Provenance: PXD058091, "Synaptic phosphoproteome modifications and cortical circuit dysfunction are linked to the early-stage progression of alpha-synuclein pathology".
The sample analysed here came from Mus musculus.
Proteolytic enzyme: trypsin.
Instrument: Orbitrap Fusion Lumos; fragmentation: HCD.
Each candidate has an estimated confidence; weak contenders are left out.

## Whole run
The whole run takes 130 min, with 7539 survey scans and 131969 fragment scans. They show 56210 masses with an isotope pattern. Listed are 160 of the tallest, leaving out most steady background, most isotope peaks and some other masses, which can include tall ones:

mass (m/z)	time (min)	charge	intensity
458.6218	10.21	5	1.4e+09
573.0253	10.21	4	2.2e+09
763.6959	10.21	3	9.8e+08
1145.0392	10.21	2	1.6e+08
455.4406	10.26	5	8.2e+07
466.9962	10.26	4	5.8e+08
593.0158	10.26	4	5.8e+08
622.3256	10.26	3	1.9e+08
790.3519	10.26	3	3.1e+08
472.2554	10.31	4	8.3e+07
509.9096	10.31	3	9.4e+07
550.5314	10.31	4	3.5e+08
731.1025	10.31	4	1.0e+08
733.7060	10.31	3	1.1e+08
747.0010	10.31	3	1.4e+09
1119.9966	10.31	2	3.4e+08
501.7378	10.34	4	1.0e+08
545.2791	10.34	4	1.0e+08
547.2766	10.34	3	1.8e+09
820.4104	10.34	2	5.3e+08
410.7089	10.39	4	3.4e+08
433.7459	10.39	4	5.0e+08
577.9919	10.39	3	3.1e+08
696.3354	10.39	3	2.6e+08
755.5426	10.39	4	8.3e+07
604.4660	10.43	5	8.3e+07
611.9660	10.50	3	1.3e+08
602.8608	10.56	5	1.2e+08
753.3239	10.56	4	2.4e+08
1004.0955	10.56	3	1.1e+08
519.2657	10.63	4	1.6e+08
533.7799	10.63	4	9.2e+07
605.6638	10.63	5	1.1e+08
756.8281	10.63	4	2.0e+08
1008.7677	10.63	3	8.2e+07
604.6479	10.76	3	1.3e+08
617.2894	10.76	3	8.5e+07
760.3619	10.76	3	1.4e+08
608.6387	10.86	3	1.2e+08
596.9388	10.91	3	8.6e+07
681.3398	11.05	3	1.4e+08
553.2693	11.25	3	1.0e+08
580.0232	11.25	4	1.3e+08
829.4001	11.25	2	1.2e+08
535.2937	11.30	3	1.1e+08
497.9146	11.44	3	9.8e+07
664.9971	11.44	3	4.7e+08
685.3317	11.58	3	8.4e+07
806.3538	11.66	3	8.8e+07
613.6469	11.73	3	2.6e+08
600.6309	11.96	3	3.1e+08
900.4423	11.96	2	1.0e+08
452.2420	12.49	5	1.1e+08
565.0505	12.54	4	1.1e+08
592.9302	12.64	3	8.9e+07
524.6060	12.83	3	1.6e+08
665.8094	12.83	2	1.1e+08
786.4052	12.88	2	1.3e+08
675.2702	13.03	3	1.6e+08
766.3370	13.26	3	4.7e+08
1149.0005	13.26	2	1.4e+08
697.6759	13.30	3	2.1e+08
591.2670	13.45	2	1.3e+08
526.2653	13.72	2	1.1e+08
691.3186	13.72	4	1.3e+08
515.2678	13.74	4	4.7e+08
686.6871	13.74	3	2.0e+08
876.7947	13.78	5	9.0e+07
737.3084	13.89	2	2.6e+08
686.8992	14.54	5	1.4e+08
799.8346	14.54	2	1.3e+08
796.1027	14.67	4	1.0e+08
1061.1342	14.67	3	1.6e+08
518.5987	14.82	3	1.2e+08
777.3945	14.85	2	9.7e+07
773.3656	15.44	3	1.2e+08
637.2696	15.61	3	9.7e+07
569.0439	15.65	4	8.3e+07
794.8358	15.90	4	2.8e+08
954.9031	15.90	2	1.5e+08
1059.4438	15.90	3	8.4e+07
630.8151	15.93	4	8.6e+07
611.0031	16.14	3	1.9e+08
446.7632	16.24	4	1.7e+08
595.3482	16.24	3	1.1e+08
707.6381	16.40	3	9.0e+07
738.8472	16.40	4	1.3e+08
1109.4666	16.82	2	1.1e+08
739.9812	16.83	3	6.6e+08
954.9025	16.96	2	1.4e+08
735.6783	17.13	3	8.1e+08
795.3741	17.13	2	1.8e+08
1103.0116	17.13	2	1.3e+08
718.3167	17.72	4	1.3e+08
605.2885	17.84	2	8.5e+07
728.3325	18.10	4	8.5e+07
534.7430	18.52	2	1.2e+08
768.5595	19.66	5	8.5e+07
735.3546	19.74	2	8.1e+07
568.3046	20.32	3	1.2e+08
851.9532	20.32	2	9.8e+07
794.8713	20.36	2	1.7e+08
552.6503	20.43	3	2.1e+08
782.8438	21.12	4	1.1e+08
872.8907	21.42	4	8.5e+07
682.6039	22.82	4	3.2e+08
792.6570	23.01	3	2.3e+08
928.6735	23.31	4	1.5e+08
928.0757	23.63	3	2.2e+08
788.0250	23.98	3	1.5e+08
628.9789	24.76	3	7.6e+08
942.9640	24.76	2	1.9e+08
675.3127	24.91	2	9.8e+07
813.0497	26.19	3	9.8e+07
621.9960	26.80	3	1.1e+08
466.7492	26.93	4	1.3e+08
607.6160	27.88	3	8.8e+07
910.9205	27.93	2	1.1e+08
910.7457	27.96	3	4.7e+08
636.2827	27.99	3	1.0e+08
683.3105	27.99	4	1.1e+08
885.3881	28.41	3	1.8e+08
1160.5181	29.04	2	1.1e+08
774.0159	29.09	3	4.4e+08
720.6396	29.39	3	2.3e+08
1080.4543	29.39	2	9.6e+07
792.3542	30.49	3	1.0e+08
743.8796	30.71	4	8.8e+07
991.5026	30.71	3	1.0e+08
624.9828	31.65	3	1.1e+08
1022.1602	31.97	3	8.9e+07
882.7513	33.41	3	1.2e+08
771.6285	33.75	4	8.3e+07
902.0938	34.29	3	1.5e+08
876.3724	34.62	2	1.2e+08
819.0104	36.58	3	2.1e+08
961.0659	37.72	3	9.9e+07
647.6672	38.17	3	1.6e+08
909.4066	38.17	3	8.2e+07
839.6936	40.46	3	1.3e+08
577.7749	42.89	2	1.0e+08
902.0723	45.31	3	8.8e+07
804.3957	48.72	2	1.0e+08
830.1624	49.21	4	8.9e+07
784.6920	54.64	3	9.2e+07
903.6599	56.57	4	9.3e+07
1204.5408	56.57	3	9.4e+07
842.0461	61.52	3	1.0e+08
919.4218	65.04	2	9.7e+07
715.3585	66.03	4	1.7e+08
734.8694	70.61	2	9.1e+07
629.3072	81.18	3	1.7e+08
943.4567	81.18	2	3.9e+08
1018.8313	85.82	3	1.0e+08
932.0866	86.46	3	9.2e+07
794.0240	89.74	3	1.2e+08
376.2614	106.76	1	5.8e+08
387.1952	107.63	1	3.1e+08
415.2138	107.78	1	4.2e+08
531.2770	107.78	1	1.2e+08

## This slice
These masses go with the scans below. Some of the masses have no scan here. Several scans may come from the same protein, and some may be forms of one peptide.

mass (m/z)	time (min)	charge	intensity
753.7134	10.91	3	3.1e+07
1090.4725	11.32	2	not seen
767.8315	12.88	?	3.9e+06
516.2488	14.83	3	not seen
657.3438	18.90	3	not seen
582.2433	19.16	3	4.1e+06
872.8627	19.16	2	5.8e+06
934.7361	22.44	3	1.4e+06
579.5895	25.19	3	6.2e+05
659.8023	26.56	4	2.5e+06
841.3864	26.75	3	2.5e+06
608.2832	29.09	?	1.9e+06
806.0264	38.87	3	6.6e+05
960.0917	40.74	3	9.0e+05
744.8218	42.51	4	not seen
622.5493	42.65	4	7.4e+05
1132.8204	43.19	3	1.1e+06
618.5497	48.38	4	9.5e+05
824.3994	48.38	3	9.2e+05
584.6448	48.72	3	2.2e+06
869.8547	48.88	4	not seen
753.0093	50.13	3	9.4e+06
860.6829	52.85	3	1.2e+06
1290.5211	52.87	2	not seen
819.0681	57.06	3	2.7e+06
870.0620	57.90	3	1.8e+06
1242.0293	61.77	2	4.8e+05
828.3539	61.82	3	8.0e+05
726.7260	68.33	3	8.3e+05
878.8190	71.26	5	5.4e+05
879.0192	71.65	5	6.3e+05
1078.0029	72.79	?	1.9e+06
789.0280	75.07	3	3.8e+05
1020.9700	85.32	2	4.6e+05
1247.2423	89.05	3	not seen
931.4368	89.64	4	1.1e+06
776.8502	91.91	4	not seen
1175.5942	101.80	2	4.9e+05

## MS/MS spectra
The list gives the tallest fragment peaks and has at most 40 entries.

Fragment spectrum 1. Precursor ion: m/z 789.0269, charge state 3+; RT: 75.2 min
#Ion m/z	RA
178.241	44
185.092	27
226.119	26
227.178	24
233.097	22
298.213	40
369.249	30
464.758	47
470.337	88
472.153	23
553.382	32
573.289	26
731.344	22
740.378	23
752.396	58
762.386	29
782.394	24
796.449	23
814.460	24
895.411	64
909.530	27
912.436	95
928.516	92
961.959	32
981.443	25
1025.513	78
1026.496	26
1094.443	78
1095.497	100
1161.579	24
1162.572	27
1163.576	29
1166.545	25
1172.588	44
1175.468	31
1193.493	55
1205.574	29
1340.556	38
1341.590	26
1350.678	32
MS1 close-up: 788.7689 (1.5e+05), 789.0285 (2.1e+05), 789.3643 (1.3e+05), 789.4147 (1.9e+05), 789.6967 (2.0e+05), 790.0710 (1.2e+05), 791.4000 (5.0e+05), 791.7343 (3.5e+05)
Assigned peaks: 470.34 = y4, 752.40 = y6, 912.44 = y7, 1025.51 = y8, 1172.59 = y9, 1193.49 = b10, 1340.56 = b11, 553.38 = y5-H3PO4, 814.46 = y7-H3PO4, 895.41 = y7-NH3, 472.15 = b4-H2O, 1175.47 = b10-H2O, 233.10 = a2
First choice: EMNDMKDTEVFIC[Carbamidomethyl]TT[Phospho]PLLK
Chance of being right: 85%

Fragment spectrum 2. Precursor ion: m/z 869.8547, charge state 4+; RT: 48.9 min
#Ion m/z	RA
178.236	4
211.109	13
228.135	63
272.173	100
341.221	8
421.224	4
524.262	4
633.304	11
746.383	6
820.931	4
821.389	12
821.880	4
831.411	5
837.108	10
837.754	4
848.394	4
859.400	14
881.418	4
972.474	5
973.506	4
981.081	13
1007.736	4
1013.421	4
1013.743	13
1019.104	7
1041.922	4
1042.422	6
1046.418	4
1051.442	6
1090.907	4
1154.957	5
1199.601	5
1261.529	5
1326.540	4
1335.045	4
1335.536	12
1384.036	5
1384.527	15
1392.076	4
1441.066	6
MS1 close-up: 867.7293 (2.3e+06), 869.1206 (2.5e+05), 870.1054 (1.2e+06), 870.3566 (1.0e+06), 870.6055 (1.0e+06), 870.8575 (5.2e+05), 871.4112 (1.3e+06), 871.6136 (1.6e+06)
Assigned peaks: 272.17 = y2, 524.26 = y4, 881.42 = y7, 228.14 = b2, 341.22 = b3, 973.51 = b9, 1199.60 = b11, 211.11 = b2-NH3, 421.22 = int. PVSH, 633.30 = int. PVSHPD
First choice: VQIPVSHPDPEPVS[Phospho]DNEDDS[Phospho]YDEEVHDPR
Chance of being right: 60%
Not ruled out: VQIPVSHPDPEPVS[Phospho]DNEDDSY[Phospho]DEEVHDPR (confidence 15%); VQIPVSHPDPEPVSDNEDDS[Phospho]Y[Phospho]DEEVHDPR (confidence 10%)
The site of the modification is ambiguous.

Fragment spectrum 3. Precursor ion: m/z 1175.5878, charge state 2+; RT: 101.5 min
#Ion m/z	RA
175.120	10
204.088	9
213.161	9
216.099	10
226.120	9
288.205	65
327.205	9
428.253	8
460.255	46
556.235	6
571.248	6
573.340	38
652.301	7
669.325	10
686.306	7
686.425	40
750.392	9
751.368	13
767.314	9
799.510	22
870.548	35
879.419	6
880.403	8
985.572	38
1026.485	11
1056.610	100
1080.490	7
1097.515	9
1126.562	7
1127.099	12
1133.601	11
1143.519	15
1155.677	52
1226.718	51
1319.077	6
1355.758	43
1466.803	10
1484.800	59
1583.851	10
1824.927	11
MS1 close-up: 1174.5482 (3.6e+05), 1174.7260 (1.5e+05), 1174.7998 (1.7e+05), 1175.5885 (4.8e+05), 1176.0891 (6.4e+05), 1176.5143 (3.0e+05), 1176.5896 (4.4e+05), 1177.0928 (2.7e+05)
Assigned peaks: 175.12 = y1, 288.21 = y2, 460.26 = y4, 573.34 = y5, 686.43 = y6, 799.51 = y7, 870.55 = y8, 985.57 = y9, 1056.61 = y10, 1155.68 = y11, 1226.72 = y12, 1355.76 = y13, 1484.80 = y14, 213.16 = b2, 327.21 = b3, 428.25 = b4, 1466.80 = y14-H2O, 1824.93 = y18-H3PO4, 669.33 = b7-H3PO4, 1026.49 = b10-H3PO4, 1097.52 = b11-H3PO4, 216.10 = int. NT
First choice: VLNTGS[Phospho]DVEEAVADALLLGDIR
Chance of being right: 95%

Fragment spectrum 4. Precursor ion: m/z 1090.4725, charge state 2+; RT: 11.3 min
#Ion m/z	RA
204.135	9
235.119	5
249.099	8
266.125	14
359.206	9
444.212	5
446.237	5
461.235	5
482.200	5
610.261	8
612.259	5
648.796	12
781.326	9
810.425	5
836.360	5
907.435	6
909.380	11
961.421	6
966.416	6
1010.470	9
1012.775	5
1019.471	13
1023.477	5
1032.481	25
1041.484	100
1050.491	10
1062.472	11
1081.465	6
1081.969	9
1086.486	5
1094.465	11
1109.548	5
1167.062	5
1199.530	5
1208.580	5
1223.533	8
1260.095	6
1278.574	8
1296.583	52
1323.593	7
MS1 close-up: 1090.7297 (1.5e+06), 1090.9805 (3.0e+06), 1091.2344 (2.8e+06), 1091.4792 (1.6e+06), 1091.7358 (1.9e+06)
Assigned peaks: 359.21 = y3, 610.26 = y10++, 961.42 = b10, 907.44 = y8-H3PO4, 1208.58 = y11-H3PO4, 1323.59 = y12-H3PO4, 909.38 = y16-H2O++, 1041.48 = parent-H3PO4++, 1081.47 = parent-H2O++, 1081.97 = parent-NH3++
First choice: AGESANTKDSVDDNHLS[Phospho]PSR
Chance of being right: 50%
Not ruled out: AGESANTKDS[Phospho]VDDNHLSPSR (confidence 40%)
The site of the modification is ambiguous.

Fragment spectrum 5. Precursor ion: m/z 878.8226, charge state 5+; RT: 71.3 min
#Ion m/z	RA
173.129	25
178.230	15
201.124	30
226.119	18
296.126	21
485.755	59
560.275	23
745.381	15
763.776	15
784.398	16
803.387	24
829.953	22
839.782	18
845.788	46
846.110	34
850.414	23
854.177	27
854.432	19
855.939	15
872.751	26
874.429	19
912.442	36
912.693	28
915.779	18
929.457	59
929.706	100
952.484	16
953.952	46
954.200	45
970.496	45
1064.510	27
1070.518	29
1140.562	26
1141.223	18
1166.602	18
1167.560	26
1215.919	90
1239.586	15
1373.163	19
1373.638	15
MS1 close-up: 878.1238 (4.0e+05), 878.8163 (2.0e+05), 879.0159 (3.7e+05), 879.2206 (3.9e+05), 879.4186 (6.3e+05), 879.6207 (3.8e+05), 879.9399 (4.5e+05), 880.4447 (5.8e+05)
Assigned peaks: 745.38 = y7, 970.50 = y9, 485.76 = y9++, 1166.60 = y11, 1064.51 = y18++, 1070.52 = y28+++, 1140.56 = y30+++, 201.12 = b2, 952.48 = y9-H2O, 560.28 = b5-H3PO4, 1373.64 = b24-H3PO4++, 173.13 = a2
First choice: SLFT[Phospho]EPSEPLPEEPKLEGMAFHHC[Carbamidomethyl]HKDPVPQSGLSPER
Chance of being right: 30%
Not ruled out: SLFTEPS[Phospho]EPLPEEPKLEGMAFHHC[Carbamidomethyl]HKDPVPQSGLSPER (confidence 25%); S[Phospho]LFTEPSEPLPEEPKLEGMAFHHC[Carbamidomethyl]HKDPVPQSGLSPER (confidence 5%)
The site of the modification is ambiguous.

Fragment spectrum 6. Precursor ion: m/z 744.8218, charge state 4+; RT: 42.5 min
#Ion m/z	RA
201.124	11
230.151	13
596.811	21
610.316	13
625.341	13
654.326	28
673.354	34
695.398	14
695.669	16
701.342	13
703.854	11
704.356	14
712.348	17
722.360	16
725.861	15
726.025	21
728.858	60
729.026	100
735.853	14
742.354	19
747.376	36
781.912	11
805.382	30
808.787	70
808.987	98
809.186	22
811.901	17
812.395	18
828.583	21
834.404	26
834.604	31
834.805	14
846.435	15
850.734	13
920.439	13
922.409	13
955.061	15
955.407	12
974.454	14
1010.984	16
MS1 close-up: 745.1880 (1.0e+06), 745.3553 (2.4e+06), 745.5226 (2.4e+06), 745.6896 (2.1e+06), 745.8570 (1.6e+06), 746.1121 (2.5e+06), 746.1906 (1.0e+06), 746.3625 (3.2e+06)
Assigned peaks: 596.81 = y12++, 654.33 = y13++, 703.85 = y14++, 747.38 = y15++, 811.90 = y16++, 834.81 = b13++, 704.36 = y14++ M+1, 812.40 = y16++ M+1
First choice: IC[Carbamidomethyl]DY[Phospho]KSFDDEESVDGNRPSSAASAFK selected as M+1
Chance of being right: 40%
Not ruled out: IC[Carbamidomethyl]DYKS[Phospho]FDDEESVDGNRPSSAASAFK selected as M+1 (confidence 20%)
The site of the modification is ambiguous.

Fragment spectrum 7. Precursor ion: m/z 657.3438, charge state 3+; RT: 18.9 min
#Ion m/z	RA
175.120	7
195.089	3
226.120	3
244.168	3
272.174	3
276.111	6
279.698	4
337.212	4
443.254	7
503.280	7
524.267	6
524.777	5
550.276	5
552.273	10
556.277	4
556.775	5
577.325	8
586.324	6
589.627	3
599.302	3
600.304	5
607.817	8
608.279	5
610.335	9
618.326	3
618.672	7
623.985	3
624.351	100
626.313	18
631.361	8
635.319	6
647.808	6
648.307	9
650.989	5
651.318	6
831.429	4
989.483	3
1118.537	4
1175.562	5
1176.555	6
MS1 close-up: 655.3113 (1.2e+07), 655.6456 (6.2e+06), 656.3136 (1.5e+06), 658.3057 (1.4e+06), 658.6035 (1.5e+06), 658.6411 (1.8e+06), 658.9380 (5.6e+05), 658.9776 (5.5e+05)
Assigned peaks: 175.12 = y1, 279.70 = y4++, 337.21 = y5++, 443.25 = y7++, 610.34 = b6, 631.36 = y11-H3PO4++, 624.35 = parent-H3PO4+++
First choice: ALRPGDLPPS[Phospho]PDDVKRR selected as M+1
Chance of being right: 85%

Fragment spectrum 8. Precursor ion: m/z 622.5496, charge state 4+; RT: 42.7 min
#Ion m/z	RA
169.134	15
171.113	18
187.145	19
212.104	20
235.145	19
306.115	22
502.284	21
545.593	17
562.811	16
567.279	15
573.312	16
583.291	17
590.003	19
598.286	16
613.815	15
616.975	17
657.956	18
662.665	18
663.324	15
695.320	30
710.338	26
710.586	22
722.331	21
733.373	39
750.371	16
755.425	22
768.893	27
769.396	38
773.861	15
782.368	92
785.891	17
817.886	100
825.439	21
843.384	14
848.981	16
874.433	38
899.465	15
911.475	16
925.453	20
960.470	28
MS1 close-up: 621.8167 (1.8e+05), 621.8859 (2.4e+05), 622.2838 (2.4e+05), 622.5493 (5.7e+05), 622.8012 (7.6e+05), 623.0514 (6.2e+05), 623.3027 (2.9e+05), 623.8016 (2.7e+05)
Assigned peaks: 899.47 = y7, 562.81 = y9++, 710.34 = y11++, 782.37 = y13++, 817.89 = y14++, 545.59 = y14+++, 874.43 = y15++, 583.29 = y15+++, 616.98 = y16+++, 960.47 = y17++, 306.12 = b3, 843.38 = b16++, 733.37 = y13-H3PO4++, 750.37 = y13-CH4SO++, 773.86 = y13-NH3++, 768.89 = y14-H3PO4++, 785.89 = y14-CH4SO++, 825.44 = y15-H3PO4++, 911.48 = y17-H3PO4++, 722.33 = b7-H2O, 171.11 = int. VA, 769.40 = y14-H3PO4++ M+1
First choice: TGM[Oxidation]YVATLAGSQS[Phospho]PKPLM[Oxidation]VHMR
Chance of being right: 45%
Not ruled out: TGM[Oxidation]YVATLAGSQS[Phospho]PKPLMVHM[Oxidation]R (confidence 40%)
The site of the modification is ambiguous.

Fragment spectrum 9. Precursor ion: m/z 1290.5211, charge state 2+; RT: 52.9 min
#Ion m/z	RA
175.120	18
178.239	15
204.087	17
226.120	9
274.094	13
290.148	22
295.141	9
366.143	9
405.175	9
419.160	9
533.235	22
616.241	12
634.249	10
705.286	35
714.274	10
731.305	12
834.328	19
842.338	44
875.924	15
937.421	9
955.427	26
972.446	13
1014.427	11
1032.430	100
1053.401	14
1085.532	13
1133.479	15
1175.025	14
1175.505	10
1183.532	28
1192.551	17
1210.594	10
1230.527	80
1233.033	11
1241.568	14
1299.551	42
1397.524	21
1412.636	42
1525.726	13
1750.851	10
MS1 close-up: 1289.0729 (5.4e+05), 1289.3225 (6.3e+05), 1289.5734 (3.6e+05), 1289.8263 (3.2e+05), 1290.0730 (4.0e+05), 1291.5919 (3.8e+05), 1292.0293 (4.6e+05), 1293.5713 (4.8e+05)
Assigned peaks: 175.12 = y1, 290.15 = y2, 405.18 = y3, 533.24 = y4, 705.29 = y6, 834.33 = y7, 1032.43 = y9, 1133.48 = y10, 1230.53 = y11, 1397.52 = y12, 1014.43 = y9-H2O, 1299.55 = y12-H3PO4, 1412.64 = y13-H3PO4, 1525.73 = y14-H3PO4, 875.92 = y16-H3PO4++, 419.16 = b4-NH3, 634.25 = b6-H3PO4, 731.31 = b7-H3PO4, 972.45 = b9-H3PO4, 1053.40 = b9-NH3, 1085.53 = b10-H3PO4, 226.12 = int. PQ
First choice: QSYGES[Phospho]PQLLS[Phospho]PTPTEGDQDDR
Chance of being right: 95%

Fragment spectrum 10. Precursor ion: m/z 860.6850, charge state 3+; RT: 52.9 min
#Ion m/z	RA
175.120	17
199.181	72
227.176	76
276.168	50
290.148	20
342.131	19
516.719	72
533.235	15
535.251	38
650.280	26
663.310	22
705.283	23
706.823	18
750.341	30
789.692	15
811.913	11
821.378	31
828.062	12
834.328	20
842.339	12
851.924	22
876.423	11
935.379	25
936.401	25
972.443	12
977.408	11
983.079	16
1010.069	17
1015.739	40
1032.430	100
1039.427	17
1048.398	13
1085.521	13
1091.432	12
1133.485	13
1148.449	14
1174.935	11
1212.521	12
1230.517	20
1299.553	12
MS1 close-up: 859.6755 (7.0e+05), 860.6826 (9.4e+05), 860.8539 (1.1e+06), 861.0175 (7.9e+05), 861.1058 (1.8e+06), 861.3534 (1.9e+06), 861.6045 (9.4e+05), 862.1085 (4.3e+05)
Same neutral mass as scan 9, in a different charge state and at about the same time. Recurring here: scan 9's y1, y2, y4, y6, y7, y9 and y10.
Assigned peaks: 175.12 = y1, 290.15 = y2, 533.24 = y4, 705.28 = y6, 834.33 = y7, 935.38 = y8, 1032.43 = y9, 516.72 = y9++, 1133.49 = y10, 1212.52 = y11-H2O, 1299.55 = y12-H3PO4, 650.28 = y12-H3PO4++, 706.82 = y13-H3PO4++, 972.44 = b9-H3PO4, 199.18 = int. LL-CO, 227.18 = int. LL
First choice: QSYGES[Phospho]PQLLS[Phospho]PTPTEGDQDDR
Chance of being right: 80%
Not ruled out: QS[Phospho]YGESPQLLS[Phospho]PTPTEGDQDDR (confidence 15%)
The site of the modification is ambiguous.

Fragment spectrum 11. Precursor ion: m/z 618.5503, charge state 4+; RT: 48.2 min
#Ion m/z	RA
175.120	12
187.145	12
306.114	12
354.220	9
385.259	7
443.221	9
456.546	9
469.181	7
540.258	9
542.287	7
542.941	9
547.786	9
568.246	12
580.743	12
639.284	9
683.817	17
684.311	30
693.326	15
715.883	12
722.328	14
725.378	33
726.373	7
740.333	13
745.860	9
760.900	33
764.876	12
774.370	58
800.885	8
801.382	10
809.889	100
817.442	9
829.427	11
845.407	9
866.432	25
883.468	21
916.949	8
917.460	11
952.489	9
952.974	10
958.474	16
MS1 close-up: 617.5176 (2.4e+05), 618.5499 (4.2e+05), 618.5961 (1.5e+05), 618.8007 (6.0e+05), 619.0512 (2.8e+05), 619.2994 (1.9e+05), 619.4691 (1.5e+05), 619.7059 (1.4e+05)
Assigned peaks: 175.12 = y1, 443.22 = y3, 542.29 = y4, 883.47 = y7, 745.86 = y12++, 774.37 = y13++, 809.89 = y14++, 540.26 = y14+++, 866.43 = y15++, 916.95 = y16++, 306.11 = b3, 469.18 = b4, 568.25 = b5, 639.28 = b6, 740.33 = b7, 725.38 = y13-H3PO4++, 760.90 = y14-H3PO4++, 800.89 = y14-H2O++, 801.38 = y14-NH3++, 817.44 = y15-H3PO4++, 722.33 = b7-H2O
First choice: TGM[Oxidation]YVATLAGSQS[Phospho]PKPLMVHMR
Chance of being right: 90%
Not ruled out: TGM[Oxidation]YVATLAGS[Phospho]QSPKPLMVHMR (confidence 10%)
The site of the modification is ambiguous.

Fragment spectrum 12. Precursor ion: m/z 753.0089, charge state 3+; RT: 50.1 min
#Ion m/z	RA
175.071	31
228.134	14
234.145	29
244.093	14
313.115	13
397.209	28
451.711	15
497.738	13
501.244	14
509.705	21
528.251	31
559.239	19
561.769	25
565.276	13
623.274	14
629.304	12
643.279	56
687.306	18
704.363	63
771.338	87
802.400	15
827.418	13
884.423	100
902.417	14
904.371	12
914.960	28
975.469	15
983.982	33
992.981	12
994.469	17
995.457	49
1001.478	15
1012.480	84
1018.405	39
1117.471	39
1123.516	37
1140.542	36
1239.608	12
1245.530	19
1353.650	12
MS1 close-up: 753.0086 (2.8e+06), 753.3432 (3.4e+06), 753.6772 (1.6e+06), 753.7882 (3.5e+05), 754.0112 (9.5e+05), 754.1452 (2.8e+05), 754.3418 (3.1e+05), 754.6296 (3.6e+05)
Assigned peaks: 234.15 = y2, 397.21 = y3, 528.25 = y4, 643.28 = y5, 771.34 = y6, 884.42 = y7, 1012.48 = y8, 1140.54 = y9, 1239.61 = y10, 1353.65 = y11, 802.40 = y13++, 914.96 = y15++, 175.07 = b2, 1018.41 = b9, 509.71 = b9++, 1117.47 = b10, 559.24 = b10++, 1245.53 = b11, 623.27 = b11++, 994.47 = y8-H2O, 995.46 = y8-NH3, 497.74 = y8-H2O++, 1123.52 = y9-NH3, 561.77 = y9-H2O++, 992.98 = y17-H3PO4++, 244.09 = b3-H2O, 228.13 = int. LN
First choice: SSSS[Phospho]PQHLNVQQLQDMYSK
Chance of being right: 65%
Not ruled out: SSS[Phospho]SPQHLNVQQLQDMYSK (confidence 30%)
The site of the modification is ambiguous.

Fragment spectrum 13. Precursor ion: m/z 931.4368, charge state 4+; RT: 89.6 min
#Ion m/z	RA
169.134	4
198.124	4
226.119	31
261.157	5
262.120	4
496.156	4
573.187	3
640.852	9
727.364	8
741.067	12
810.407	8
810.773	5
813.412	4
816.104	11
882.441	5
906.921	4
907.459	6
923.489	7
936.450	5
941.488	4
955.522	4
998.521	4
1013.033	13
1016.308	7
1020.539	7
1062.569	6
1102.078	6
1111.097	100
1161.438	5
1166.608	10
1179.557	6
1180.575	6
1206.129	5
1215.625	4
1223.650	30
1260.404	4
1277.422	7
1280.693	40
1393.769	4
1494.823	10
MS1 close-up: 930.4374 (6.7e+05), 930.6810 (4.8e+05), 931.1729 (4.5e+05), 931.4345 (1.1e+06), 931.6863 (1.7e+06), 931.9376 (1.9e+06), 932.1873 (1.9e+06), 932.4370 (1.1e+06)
Assigned peaks: 261.16 = y2, 813.41 = y6, 1280.69 = y10, 640.85 = y10++, 1393.77 = y11, 1494.82 = y12, 955.52 = y16++, 1013.03 = y17++, 1062.57 = y18++, 1111.10 = y19++, 741.07 = y19+++, 1223.65 = y21++, 816.10 = y21+++, 1016.31 = b9, 1277.42 = b11, 1166.61 = y9-NH3, 1260.40 = b11-NH3, 198.12 = int. PQ-CO, 226.12 = int. PQ, 262.12 = int. NF
First choice: QSSMDS[Phospho]EGNFNPQPVDTSNITIPEKLEYFINK
Chance of being right: 30%
Not ruled out: QS[Phospho]SMDSEGNFNPQPVDTSNITIPEKLEYFINK (confidence 30%); QSS[Phospho]MDSEGNFNPQPVDTSNITIPEKLEYFINK (confidence 25%)
The site of the modification is ambiguous.

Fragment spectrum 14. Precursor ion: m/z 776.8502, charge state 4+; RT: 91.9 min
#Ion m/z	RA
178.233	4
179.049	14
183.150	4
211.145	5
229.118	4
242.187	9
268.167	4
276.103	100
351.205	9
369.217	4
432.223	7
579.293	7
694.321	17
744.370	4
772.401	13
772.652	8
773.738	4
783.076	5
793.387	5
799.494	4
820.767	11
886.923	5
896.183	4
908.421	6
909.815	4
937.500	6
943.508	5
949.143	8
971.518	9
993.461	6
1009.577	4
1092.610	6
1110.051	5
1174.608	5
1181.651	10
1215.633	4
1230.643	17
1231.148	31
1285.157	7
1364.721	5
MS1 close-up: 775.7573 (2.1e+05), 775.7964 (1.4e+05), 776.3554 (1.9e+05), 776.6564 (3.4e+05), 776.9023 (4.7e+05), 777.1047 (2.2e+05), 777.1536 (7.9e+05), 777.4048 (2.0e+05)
Assigned peaks: 432.22 = y4, 579.29 = y5, 694.32 = y6, 793.39 = y7, 908.42 = y8, 1009.58 = b9, 1092.61 = b10-H3PO4, 993.46 = b18-H3PO4++
First choice: KPITPDLLMT[Phospho]PS[Phospho]DQGDVDLDVDFAADR
Chance of being right: 80%
Not ruled out: KPIT[Phospho]PDLLMTPS[Phospho]DQGDVDLDVDFAADR (confidence 10%)
The site of the modification is ambiguous.

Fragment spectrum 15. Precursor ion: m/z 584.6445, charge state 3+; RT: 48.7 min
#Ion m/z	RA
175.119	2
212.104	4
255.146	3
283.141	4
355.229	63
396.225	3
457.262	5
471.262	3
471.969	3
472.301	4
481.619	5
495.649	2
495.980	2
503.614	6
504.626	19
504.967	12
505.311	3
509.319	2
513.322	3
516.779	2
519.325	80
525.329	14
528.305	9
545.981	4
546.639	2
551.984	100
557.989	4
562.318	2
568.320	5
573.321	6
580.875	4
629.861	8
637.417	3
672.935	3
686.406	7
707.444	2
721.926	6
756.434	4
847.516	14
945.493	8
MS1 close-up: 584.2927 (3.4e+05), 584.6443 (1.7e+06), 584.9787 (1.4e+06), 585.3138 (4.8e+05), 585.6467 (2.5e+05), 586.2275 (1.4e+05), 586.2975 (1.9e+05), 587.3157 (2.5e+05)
Assigned peaks: 175.12 = y1, 355.23 = y6++, 516.78 = y8++, 573.32 = y9++, 629.86 = y10++, 686.41 = y11++, 721.93 = y12++, 481.62 = y12+++, 580.88 = y10-H3PO4++, 637.42 = y11-H3PO4++, 672.94 = y12-H3PO4++, 756.43 = y13-H3PO4++, 212.10 = b3-H3PO4, 283.14 = b4-H3PO4, 396.23 = b5-H3PO4, 945.49 = b9-H3PO4, 551.98 = parent-H3PO4+++
First choice: AAS[Phospho]ALLLRS[Phospho]PRLPAR
Chance of being right: 99%

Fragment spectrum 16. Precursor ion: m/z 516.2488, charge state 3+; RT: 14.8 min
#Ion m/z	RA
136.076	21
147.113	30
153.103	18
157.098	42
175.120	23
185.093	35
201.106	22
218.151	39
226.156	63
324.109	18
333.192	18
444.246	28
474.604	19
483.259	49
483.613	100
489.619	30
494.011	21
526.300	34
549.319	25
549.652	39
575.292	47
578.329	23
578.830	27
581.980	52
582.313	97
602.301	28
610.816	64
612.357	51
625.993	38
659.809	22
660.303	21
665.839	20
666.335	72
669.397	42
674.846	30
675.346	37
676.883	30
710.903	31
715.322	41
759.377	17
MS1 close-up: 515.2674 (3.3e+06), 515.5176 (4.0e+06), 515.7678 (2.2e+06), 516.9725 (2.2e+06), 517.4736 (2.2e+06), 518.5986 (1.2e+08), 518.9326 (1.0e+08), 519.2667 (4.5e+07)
Assigned peaks: 147.11 = y1, 333.19 = y2, 659.81 = y10++, 610.82 = y10-H3PO4++, 674.85 = y11-H3PO4++, 715.32 = y11-NH3++, 483.26 = parent-H3PO4+++, 675.35 = y11-H3PO4++ M+1
First choice: VQDNHLS[Phospho]PNKWK selected as M+1
Chance of being right: 45%

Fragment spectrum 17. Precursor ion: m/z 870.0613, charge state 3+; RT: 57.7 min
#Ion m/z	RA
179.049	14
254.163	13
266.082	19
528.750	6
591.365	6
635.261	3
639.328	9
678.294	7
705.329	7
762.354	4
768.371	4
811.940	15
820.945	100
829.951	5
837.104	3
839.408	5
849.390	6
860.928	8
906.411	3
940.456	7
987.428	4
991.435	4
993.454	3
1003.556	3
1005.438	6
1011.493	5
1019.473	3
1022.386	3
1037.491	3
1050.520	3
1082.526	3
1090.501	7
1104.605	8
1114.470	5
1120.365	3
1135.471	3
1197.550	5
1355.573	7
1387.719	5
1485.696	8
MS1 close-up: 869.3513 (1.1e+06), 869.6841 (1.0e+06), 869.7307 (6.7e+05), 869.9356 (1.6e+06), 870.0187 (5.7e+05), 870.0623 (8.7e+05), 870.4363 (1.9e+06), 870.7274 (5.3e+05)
Assigned peaks: 839.41 = b15-NH3++, 1005.44 = b18-H3PO4++
First choice: GVTEAIQNFSFRSQEDMS[Phospho]EPVR selected as M+1
Chance of being right: 25%
Not ruled out: GVTEAIQNFSFRS[Phospho]QEDMSEPVR selected as M+1 (confidence 10%); GVTEAIQNFS[Phospho]FRSQEDMSEPVR selected as M+1 (confidence 5%)
The site of the modification is ambiguous.

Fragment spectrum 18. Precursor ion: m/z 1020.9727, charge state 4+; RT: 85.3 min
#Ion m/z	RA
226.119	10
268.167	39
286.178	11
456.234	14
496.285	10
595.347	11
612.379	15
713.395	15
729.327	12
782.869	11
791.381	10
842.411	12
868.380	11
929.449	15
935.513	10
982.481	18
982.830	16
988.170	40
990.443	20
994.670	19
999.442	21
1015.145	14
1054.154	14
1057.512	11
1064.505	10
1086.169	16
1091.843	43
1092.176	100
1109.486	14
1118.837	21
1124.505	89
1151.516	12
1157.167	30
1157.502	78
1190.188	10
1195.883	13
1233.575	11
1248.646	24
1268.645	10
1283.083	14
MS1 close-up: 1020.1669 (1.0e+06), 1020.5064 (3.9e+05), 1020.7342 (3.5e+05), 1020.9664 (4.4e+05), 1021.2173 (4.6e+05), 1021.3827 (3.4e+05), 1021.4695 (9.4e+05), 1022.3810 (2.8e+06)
Assigned peaks: 456.23 = y4, 729.33 = y7, 842.41 = y8, 929.45 = y9, 1057.51 = y10, 1157.17 = y31+++, 1190.19 = y32+++, 286.18 = b3, 612.38 = b6, 268.17 = b3-H2O, 496.29 = b5-NH3, 595.35 = b6-NH3, 1157.50 = y31+++ M+1
First choice: ATLLNVPDLS[Phospho]DSIHSANASERDDIS[Phospho]EIQSLASDHSGR
Chance of being right: 5%
Not ruled out: ATLLNVPDLSDS[Phospho]IHSANASERDDIS[Phospho]EIQSLASDHSGR (confidence 5%); ATLLNVPDLSDSIHS[Phospho]ANASERDDIS[Phospho]EIQSLASDHSGR (confidence 5%); ATLLNVPDLS[Phospho]DSIHS[Phospho]ANASERDDISEIQSLASDHSGR (confidence 5%)
The site of the modification is ambiguous.

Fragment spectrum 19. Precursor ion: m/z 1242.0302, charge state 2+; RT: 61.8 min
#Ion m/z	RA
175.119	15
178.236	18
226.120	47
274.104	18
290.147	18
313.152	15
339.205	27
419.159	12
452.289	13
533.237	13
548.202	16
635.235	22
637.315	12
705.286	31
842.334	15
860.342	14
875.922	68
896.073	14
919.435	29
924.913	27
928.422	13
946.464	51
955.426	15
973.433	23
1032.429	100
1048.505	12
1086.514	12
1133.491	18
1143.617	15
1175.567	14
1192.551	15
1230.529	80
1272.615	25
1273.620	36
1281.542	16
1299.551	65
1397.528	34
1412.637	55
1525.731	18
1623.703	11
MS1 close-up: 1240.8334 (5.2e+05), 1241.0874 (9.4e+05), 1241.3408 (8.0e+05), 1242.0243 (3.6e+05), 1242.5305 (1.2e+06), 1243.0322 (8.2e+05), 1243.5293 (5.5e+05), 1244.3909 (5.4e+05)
Compared with scan 9, the neutral mass is about 96.98 Da lighter. Shared peaks include scan 9's y1, y2, y4, y6, y9, y10, y11 and y12.
Assigned peaks: 175.12 = y1, 290.15 = y2, 533.24 = y4, 705.29 = y6, 1032.43 = y9, 1133.49 = y10, 1230.53 = y11, 1397.53 = y12, 1623.70 = y14, 924.91 = y16++, 419.16 = b4, 548.20 = b5, 635.24 = b6, 860.34 = b8, 973.43 = b9, 1086.51 = b10, 1299.55 = y12-H3PO4, 1412.64 = y13-H3PO4, 1525.73 = y14-H3PO4, 875.92 = y16-H3PO4++, 919.44 = y17-H3PO4++, 842.33 = b8-H2O, 955.43 = b9-H2O, 226.12 = int. PQ, 274.10 = int. GES, 313.15 = int. SPQ, 339.21 = int. PQL, 452.29 = int. PQLL
First choice: [Gln->pyro-Glu]-QSYGESPQLLS[Phospho]PTPTEGDQDDR
Chance of being right: 99%

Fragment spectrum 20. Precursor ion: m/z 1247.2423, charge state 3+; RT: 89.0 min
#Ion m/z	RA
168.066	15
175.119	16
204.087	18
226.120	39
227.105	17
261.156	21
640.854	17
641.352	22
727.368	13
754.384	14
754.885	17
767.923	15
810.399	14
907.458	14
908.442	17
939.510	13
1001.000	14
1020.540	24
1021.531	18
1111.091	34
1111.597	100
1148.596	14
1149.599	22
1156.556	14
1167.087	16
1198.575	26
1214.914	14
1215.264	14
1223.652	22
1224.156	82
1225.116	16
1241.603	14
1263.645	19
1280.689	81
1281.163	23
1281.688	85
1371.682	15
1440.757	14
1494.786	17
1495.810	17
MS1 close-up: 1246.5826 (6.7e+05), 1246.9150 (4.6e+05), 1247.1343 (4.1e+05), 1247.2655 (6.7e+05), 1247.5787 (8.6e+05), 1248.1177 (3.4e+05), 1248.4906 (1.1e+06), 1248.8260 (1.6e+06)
Assigned peaks: 261.16 = y2, 1280.69 = y10, 640.85 = y10++, 1111.09 = y19++, 1223.65 = y21++, 641.35 = y10++ M+1, 1111.60 = y19++ M+1, 1224.16 = y21++ M+1, 1281.69 = y10 M+1
First choice: QSSM[Oxidation]DS[Phospho]EGNFNPQPVDTSNITIPEKLEYFINK selected as M+1
Chance of being right: 10%
Not ruled out: QSS[Phospho]M[Oxidation]DSEGNFNPQPVDTSNITIPEKLEYFINK selected as M+1 (confidence 10%); QS[Phospho]SM[Oxidation]DSEGNFNPQPVDTSNITIPEKLEYFINK selected as M+1 (confidence 10%); QS[Phospho]SM[Oxidation]DSEGNFNPQPVDTSN[Deamidated]ITIPEKLEYFINK (confidence 10%)

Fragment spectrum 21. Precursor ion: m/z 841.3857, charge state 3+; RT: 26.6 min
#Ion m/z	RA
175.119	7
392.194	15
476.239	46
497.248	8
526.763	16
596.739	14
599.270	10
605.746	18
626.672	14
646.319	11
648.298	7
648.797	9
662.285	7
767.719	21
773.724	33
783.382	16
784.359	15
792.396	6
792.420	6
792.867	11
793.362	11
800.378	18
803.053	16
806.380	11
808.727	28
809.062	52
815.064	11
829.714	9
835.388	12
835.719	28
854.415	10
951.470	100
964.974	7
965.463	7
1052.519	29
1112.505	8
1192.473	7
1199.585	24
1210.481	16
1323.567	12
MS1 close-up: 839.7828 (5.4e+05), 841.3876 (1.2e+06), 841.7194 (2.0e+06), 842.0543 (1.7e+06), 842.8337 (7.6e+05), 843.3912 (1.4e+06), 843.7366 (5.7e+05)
Assigned peaks: 175.12 = y1, 646.32 = y5, 783.38 = y6, 392.19 = y6++, 854.42 = y7, 951.47 = y8, 476.24 = y8++, 1052.52 = y9, 526.76 = y9++, 1199.59 = y10, 1210.48 = b11, 605.75 = b11++, 1323.57 = b12, 662.29 = b12++, 497.25 = b5-H3PO4, 1112.51 = b11-H3PO4, 1192.47 = b11-H2O, 596.74 = b11-H2O++, 808.73 = parent-H3PO4+++, 835.39 = parent-H2O+++, 835.72 = parent-NH3+++, 809.06 = parent-H3PO4+++ M+1
First choice: SSPRS[Phospho]PTNSSEIFTPAHEENVR
Chance of being right: 45%
Not ruled out: SS[Phospho]PRSPTNSSEIFTPAHEENVR (confidence 30%); S[Phospho]SPRSPTNSSEIFTPAHEENVR (confidence 10%)
The site of the modification is ambiguous.

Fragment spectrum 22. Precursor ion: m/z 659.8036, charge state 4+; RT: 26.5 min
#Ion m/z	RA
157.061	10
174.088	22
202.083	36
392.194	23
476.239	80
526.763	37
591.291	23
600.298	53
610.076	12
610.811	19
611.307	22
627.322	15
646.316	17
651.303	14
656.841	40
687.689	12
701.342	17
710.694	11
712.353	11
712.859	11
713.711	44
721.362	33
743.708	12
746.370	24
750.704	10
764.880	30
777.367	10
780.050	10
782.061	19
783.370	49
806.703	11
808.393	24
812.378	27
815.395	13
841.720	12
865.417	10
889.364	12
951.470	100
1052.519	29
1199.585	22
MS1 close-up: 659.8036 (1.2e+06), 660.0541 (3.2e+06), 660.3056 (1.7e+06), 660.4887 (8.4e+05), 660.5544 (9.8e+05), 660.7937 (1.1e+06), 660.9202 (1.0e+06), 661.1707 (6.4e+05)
Assigned peaks: 646.32 = y5, 392.19 = y6++, 951.47 = y8, 476.24 = y8++, 1052.52 = y9, 526.76 = y9++, 1199.59 = y10, 600.30 = y10++, 656.84 = y11++, 721.36 = y12++, 764.88 = y13++, 808.39 = y14++, 865.42 = y15++, 812.38 = y21+++, 202.08 = b2, 591.29 = y10-H2O++, 712.35 = y12-H2O++, 889.36 = b8-H2O, 174.09 = a2, 712.86 = y12-H2O++ M+1
First choice: NSSPRS[Phospho]PTNSSEIFTPAHEENVR
Chance of being right: 55%
Not ruled out: NSS[Phospho]PRSPTNSSEIFTPAHEENVR (confidence 40%)
The site of the modification is ambiguous.

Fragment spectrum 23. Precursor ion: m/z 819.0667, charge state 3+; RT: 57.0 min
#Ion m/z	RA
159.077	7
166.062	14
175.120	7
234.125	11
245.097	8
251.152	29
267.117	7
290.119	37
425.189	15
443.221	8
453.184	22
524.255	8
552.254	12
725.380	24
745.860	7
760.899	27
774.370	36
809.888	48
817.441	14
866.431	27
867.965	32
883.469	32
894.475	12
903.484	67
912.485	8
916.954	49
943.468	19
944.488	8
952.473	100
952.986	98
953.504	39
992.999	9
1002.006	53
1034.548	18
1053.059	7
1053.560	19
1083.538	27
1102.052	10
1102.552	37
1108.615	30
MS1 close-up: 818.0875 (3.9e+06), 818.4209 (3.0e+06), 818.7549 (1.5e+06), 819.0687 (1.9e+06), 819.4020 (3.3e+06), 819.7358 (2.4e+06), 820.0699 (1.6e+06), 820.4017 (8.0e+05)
Against scan 11, the neutral mass is about 15.99 Da lighter. The peaks in common include that scan's y1, y3, y7, y12++, y13++, y14++, y15++ and y16++. Shifted by that mass: scan 11's b3 to 290.12, b4 to 453.18, b5 to 552.25.
Assigned peaks: 175.12 = y1, 443.22 = y3, 883.47 = y7, 1108.62 = y9, 745.86 = y12++, 774.37 = y13++, 809.89 = y14++, 866.43 = y15++, 916.95 = y16++, 952.47 = y17++, 1002.01 = y18++, 1083.54 = y19++, 159.08 = b2, 290.12 = b3, 453.18 = b4, 552.25 = b5, 725.38 = y13-H3PO4++, 760.90 = y14-H3PO4++, 817.44 = y15-H3PO4++, 867.97 = y16-H3PO4++, 903.48 = y17-H3PO4++, 943.47 = y17-H2O++, 993.00 = y18-H2O++, 1034.55 = y19-H3PO4++, 425.19 = a4, 524.26 = a5
First choice: TGMYVATLAGSQS[Phospho]PKPLMVHMR
Chance of being right: 80%
Not ruled out: TGMYVATLAGS[Phospho]QSPKPLMVHMR (confidence 15%)
The site of the modification is ambiguous.

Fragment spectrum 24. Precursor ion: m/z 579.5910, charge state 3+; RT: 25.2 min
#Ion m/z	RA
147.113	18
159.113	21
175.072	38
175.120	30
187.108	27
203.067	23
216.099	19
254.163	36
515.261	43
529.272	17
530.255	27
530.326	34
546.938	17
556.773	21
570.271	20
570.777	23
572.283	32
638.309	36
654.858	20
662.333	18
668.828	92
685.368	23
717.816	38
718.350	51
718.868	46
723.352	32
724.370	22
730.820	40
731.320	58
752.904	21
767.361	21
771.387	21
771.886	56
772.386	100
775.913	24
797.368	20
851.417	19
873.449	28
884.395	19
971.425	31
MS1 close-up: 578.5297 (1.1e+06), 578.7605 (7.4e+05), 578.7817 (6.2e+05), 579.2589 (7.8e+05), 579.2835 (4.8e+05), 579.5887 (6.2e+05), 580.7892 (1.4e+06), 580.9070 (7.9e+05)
Assigned peaks: none made
First choice: no peptide assigned

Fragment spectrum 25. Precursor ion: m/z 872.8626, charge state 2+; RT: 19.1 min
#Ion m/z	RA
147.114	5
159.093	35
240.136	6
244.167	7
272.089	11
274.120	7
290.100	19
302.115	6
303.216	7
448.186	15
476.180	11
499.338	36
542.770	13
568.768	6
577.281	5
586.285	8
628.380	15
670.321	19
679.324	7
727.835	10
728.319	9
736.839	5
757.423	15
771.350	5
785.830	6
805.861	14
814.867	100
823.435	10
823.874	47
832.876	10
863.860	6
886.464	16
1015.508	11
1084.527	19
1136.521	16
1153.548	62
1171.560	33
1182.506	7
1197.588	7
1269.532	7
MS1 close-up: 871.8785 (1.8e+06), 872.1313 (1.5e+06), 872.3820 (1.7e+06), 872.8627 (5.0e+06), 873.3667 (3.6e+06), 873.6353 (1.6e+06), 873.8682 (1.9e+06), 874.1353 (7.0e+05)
Assigned peaks: 147.11 = y1, 303.22 = y2, 499.34 = y4, 628.38 = y5, 757.42 = y6, 886.46 = y7, 1015.51 = y8, 1182.51 = y9, 1269.53 = y10, 728.32 = y11++, 785.83 = y12++, 290.10 = b3, 476.18 = b4, 1084.53 = y9-H3PO4, 542.77 = y9-H3PO4++, 1171.56 = y10-H3PO4, 586.29 = y10-H3PO4++, 679.32 = y11-H3PO4++, 736.84 = y12-H3PO4++, 272.09 = b3-H2O, 448.19 = a4, 823.87 = parent-H3PO4++, 863.86 = parent-H2O++, 274.12 = int. WS, 302.12 = int. DW, 159.09 = immonium W
First choice: SSDWSS[Phospho]EEEEPVRK
Chance of being right: 99%

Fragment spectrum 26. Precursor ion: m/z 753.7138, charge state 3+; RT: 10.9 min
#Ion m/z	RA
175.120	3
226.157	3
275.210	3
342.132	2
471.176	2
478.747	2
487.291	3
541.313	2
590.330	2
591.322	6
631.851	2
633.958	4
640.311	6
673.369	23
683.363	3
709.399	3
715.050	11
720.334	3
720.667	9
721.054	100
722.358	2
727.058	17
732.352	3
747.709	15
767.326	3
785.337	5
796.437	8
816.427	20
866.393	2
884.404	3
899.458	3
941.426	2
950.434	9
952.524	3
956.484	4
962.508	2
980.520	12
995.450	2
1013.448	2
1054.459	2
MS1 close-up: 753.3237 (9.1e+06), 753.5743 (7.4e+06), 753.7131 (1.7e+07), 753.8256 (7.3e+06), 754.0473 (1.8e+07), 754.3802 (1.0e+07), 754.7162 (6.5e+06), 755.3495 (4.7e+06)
Assigned peaks: none made
First choice: no reliable match

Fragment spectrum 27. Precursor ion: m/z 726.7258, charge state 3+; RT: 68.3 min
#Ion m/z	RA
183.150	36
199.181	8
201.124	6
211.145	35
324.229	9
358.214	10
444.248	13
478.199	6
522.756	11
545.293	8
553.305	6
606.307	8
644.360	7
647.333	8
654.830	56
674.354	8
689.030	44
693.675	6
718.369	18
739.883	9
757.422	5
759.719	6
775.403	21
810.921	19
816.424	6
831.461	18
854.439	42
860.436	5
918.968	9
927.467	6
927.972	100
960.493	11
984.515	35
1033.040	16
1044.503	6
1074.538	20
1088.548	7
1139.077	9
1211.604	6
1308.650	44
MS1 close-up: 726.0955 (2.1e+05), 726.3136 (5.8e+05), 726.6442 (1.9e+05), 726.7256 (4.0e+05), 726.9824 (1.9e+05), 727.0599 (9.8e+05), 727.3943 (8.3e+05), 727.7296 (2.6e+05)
Assigned peaks: 647.33 = y5, 718.37 = y6, 831.46 = y7, 960.49 = y8, 1074.54 = y9, 1211.60 = y10, 606.31 = y10++, 1308.65 = y11, 654.83 = y11++, 739.88 = y13++, 775.40 = y14++, 810.92 = y15++, 854.44 = y16++, 927.97 = y17++, 984.52 = y18++, 1033.04 = y19++, 689.03 = y19+++, 211.15 = b2, 324.23 = b3, 757.42 = b8, 674.35 = b13++, 918.97 = y17-H2O++, 183.15 = a2, 358.21 = int. PIF
First choice: IPIFSAAGLPHNEIAAQIC[Carbamidomethyl]R
Chance of being right: 99%

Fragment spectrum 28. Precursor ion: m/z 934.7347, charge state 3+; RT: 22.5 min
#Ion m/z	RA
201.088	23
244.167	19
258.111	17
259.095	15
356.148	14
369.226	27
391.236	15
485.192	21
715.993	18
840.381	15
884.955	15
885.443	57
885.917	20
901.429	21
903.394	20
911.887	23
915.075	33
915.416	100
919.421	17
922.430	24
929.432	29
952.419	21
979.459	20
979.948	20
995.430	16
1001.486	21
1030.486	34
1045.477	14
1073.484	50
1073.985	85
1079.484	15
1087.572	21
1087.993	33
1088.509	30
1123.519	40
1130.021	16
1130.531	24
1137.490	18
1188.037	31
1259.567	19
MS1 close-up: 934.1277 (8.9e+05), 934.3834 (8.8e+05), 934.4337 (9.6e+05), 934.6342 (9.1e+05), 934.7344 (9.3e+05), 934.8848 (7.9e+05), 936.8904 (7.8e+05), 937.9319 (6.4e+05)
Assigned peaks: 244.17 = y2, 391.24 = y3, 1087.57 = y9, 1079.48 = y18++, 922.43 = y16-H3PO4++, 1030.49 = y18-H3PO4++, 1087.99 = y19-H3PO4++, 1123.52 = y20-H3PO4++, 1188.04 = y21-H3PO4++
First choice: GAAEEADSEDS[Phospho]DAEEKPVKQEDFPK selected as M+1
Chance of being right: 60%
Not ruled out: GAAEEADS[Phospho]EDSDAEEKPVKQEDFPK selected as M+1 (confidence 25%)
The site of the modification is ambiguous.

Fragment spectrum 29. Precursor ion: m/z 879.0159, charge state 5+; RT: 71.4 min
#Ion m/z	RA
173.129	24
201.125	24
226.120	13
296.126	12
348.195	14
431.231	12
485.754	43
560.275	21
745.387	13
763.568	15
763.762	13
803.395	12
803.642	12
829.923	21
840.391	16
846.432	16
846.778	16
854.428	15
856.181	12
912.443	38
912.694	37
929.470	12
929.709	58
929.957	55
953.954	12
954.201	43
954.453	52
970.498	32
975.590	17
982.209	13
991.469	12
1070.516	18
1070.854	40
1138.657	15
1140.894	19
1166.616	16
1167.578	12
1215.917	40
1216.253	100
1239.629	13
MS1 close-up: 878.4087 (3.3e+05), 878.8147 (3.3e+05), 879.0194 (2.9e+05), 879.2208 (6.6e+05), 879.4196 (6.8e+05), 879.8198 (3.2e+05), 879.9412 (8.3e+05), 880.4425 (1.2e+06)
Assigned peaks: 745.39 = y7, 970.50 = y9, 485.75 = y9++, 1166.62 = y11, 1070.52 = y28+++, 201.13 = b2, 348.20 = b3, 431.23 = b4-H2O, 560.28 = b5-H2O, 173.13 = a2, 1070.85 = y28+++ M+1
First choice: SLFTEPS[Phospho]EPLPEEPKLEGMAFHHC[Carbamidomethyl]HKDPVPQSGLSPER selected as M+1
Chance of being right: 35%
Not ruled out: SLFT[Phospho]EPSEPLPEEPKLEGMAFHHC[Carbamidomethyl]HKDPVPQSGLSPER selected as M+1 (confidence 20%)
The site of the modification is ambiguous.

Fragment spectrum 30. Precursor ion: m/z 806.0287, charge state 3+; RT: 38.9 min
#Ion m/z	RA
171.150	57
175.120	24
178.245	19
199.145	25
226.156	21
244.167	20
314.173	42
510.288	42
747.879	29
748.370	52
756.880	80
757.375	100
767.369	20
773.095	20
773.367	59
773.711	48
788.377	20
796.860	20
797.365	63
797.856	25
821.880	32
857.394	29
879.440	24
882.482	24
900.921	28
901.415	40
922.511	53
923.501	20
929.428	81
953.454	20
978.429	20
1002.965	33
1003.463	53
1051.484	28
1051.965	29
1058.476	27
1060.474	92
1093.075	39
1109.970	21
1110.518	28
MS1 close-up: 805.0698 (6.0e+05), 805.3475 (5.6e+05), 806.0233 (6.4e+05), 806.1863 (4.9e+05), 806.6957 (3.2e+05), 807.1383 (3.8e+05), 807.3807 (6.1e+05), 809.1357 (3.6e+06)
Assigned peaks: 175.12 = y1, 199.15 = b2, 314.17 = b3, 882.48 = y8-H3PO4, 821.88 = y14-H3PO4++, 857.39 = y15-H3PO4++, 900.92 = y16-H3PO4++, 929.43 = y17-H3PO4++, 1002.97 = y18-H3PO4++, 1060.47 = y19-H3PO4++, 171.15 = a2, 773.37 = parent-H3PO4+++, 901.42 = y16-H3PO4++ M+1, 1003.46 = y18-H3PO4++ M+1
First choice: VVDFGSATYDDEHHS[Phospho]TLVSTR
Chance of being right: 60%
Not ruled out: VVDFGSATYDDEHHST[Phospho]LVSTR (confidence 15%); VVDFGSATYDDEHHSTLVS[Phospho]TR (confidence 10%)
The site of the modification is ambiguous.

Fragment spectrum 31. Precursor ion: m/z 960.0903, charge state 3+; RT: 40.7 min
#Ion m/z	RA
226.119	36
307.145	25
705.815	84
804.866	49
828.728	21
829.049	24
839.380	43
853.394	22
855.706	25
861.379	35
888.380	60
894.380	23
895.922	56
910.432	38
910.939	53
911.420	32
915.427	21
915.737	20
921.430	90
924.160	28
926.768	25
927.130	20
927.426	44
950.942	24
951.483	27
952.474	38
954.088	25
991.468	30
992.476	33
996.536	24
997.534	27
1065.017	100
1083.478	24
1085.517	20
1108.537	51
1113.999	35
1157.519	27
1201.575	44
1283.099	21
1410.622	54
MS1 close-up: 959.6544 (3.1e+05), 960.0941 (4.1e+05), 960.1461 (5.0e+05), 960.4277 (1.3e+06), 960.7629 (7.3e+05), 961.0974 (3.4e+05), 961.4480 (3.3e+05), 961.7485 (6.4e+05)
Assigned peaks: 911.42 = y7, 1083.48 = y9, 1410.62 = y12, 705.82 = y12++, 804.87 = y14++, 1114.00 = y19++, 1157.52 = y20++, 839.38 = y15-H3PO4++, 895.92 = y16-H3PO4++, 1065.02 = y19-H3PO4++, 1108.54 = y20-H3PO4++, 1201.58 = y22-H3PO4++, 1283.10 = y23-H3PO4++, 927.43 = parent-H3PO4+++, 954.09 = parent-H2O+++, 226.12 = int. PQ
First choice: QSYGESPQLLS[Phospho]PTPTEGDQDDRSYK
Chance of being right: 90%

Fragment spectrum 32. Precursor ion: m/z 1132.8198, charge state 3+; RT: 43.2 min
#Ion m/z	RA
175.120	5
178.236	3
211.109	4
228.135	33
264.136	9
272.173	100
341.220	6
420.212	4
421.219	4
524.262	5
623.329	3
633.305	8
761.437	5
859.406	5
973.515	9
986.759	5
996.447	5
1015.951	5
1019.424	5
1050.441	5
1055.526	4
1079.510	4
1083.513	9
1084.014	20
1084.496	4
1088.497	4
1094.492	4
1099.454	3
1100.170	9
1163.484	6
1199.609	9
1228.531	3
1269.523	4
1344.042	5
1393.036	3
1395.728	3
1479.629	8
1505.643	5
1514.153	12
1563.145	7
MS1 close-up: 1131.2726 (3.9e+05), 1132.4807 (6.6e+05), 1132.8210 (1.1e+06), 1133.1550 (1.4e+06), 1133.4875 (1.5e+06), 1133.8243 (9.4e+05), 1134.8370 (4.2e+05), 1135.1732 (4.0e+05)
Assigned peaks: 175.12 = y1, 272.17 = y2, 524.26 = y4, 623.33 = y5, 996.45 = y8, 228.14 = b2, 341.22 = b3, 761.44 = b7, 973.52 = b9, 1199.61 = b11, 1395.73 = b13, 1505.64 = b26++, 1563.15 = b27++, 1228.53 = y10-H3PO4, 1050.44 = y18-H3PO4++, 1163.48 = y20-H3PO4++, 1269.52 = y22-H3PO4++, 1479.63 = y26-H3PO4++, 211.11 = b2-NH3, 1514.15 = b27-H3PO4++, 1100.17 = parent-H3PO4+++, 421.22 = int. PVSH, 633.31 = int. PVSHPD
First choice: VQIPVSHPDPEPVSDNEDDS[Phospho]YDEEVHDPR
Chance of being right: 70%
Not ruled out: VQIPVSHPDPEPVS[Phospho]DNEDDSYDEEVHDPR (confidence 20%)
The site of the modification is ambiguous.

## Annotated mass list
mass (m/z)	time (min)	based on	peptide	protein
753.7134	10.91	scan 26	not assigned	-
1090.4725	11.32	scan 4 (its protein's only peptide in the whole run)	AGESANTKDSVDDNHLS[Phospho]PSR (site uncertain)	Kcnb2 (rests on one peptide)
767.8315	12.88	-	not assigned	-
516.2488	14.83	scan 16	VQDNHLS[Phospho]PNKWK selected as M+1 (only a guess)	Kcnb1, if the peptide is right
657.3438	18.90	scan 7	ALRPGDLPPS[Phospho]PDDVKRR selected as M+1	Trim3
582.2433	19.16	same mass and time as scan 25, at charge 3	SSDWSS[Phospho]EEEEPVRK	Atl1
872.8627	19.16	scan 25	SSDWSS[Phospho]EEEEPVRK	Atl1
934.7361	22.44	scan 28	GAAEEADSEDS[Phospho]DAEEKPVKQEDFPK selected as M+1 (site uncertain)	Tfip11
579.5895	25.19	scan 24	not assigned	-
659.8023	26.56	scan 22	NSSPRS[Phospho]PTNSSEIFTPAHEENVR (site uncertain)	Mcrip1
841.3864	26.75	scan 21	SSPRS[Phospho]PTNSSEIFTPAHEENVR (site uncertain)	Mcrip1
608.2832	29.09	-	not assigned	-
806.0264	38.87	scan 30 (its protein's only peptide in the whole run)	VVDFGSATYDDEHHS[Phospho]TLVSTR (site uncertain)	Clk1 (or a close relative) (rests on one peptide)
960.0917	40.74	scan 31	QSYGESPQLLS[Phospho]PTPTEGDQDDRSYK	Ablim2 (or a close relative)
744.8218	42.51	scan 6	IC[Carbamidomethyl]DY[Phospho]KSFDDEESVDGNRPSSAASAFK selected as M+1 (only a guess)	Clasp2, if the peptide is right
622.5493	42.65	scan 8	TGM[Oxidation]YVATLAGSQS[Phospho]PKPLM[Oxidation]VHMR (site uncertain)	Slc6a7
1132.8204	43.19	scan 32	VQIPVSHPDPEPVSDNEDDS[Phospho]YDEEVHDPR (site uncertain)	Tjp1
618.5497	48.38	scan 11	TGM[Oxidation]YVATLAGSQS[Phospho]PKPLMVHMR (site uncertain)	Slc6a7
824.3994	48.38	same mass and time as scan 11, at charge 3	TGM[Oxidation]YVATLAGSQS[Phospho]PKPLMVHMR (site uncertain)	Slc6a7
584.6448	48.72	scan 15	AAS[Phospho]ALLLRS[Phospho]PRLPAR	Iscu
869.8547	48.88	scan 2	VQIPVSHPDPEPVS[Phospho]DNEDDS[Phospho]YDEEVHDPR (site uncertain)	Tjp1
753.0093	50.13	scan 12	SSSS[Phospho]PQHLNVQQLQDMYSK (site uncertain)	Kcnb1
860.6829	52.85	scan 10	QSYGES[Phospho]PQLLS[Phospho]PTPTEGDQDDR (site uncertain)	Ablim2 (or a close relative)
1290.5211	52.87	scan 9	QSYGES[Phospho]PQLLS[Phospho]PTPTEGDQDDR	Ablim2 (or a close relative)
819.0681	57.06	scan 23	TGMYVATLAGSQS[Phospho]PKPLMVHMR (site uncertain)	Slc6a7
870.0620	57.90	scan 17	GVTEAIQNFSFRSQEDMS[Phospho]EPVR selected as M+1 (only a guess)	Clasp2, if the peptide is right
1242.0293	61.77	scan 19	[Gln->pyro-Glu]-QSYGESPQLLS[Phospho]PTPTEGDQDDR	Ablim2 (or a close relative)
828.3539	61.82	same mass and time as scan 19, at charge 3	[Gln->pyro-Glu]-QSYGESPQLLS[Phospho]PTPTEGDQDDR	Ablim2 (or a close relative)
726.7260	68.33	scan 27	IPIFSAAGLPHNEIAAQIC[Carbamidomethyl]R	Atp6v1b2 (or a close relative)
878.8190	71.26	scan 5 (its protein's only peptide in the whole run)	SLFT[Phospho]EPSEPLPEEPKLEGMAFHHC[Carbamidomethyl]HKDPVPQSGLSPER (only a guess)	Slc30a3, if the peptide is right (rests on one peptide)
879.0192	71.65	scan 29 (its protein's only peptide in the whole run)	SLFTEPS[Phospho]EPLPEEPKLEGMAFHHC[Carbamidomethyl]HKDPVPQSGLSPER selected as M+1 (only a guess)	Slc30a3, if the peptide is right (rests on one peptide)
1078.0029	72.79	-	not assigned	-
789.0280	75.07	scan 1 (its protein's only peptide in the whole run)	EMNDMKDTEVFIC[Carbamidomethyl]TT[Phospho]PLLK	Nt5c (rests on one peptide)
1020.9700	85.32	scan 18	ATLLNVPDLS[Phospho]DSIHSANASERDDIS[Phospho]EIQSLASDHSGR (only a guess)	Tjp1, if the peptide is right
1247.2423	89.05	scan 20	QSSM[Oxidation]DS[Phospho]EGNFNPQPVDTSNITIPEKLEYFINK selected as M+1 (only a guess)	Ryr2, if the peptide is right
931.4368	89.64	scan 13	QSSMDS[Phospho]EGNFNPQPVDTSNITIPEKLEYFINK (site uncertain)	Ryr2
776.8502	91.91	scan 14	KPITPDLLMT[Phospho]PS[Phospho]DQGDVDLDVDFAADR (site uncertain)	Slc6a7
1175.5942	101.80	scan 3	VLNTGS[Phospho]DVEEAVADALLLGDIR	Clasp2

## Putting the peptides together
- Scans 8, 11, 14 and 23: 2 peptides of Sodium-dependent proline transporter (Slc6a7, Q6PGE7). These scans cover residues 11-37 and 588-609 of its 637 residues.
- Scans 9, 10, 19 and 31: 2 peptides of Isoform 4 of Actin-binding LIM protein 2 (Ablim2, Q8BL65-4). These scans cover residues 346-370 of its 617 residues. Each could also come from a close relative.
- Scans 21 and 22: 2 peptides of Mapk-regulated corepressor-interacting protein 1 (Mcrip1, Q3UGS4). These scans cover residues 16-38 of its 97 residues.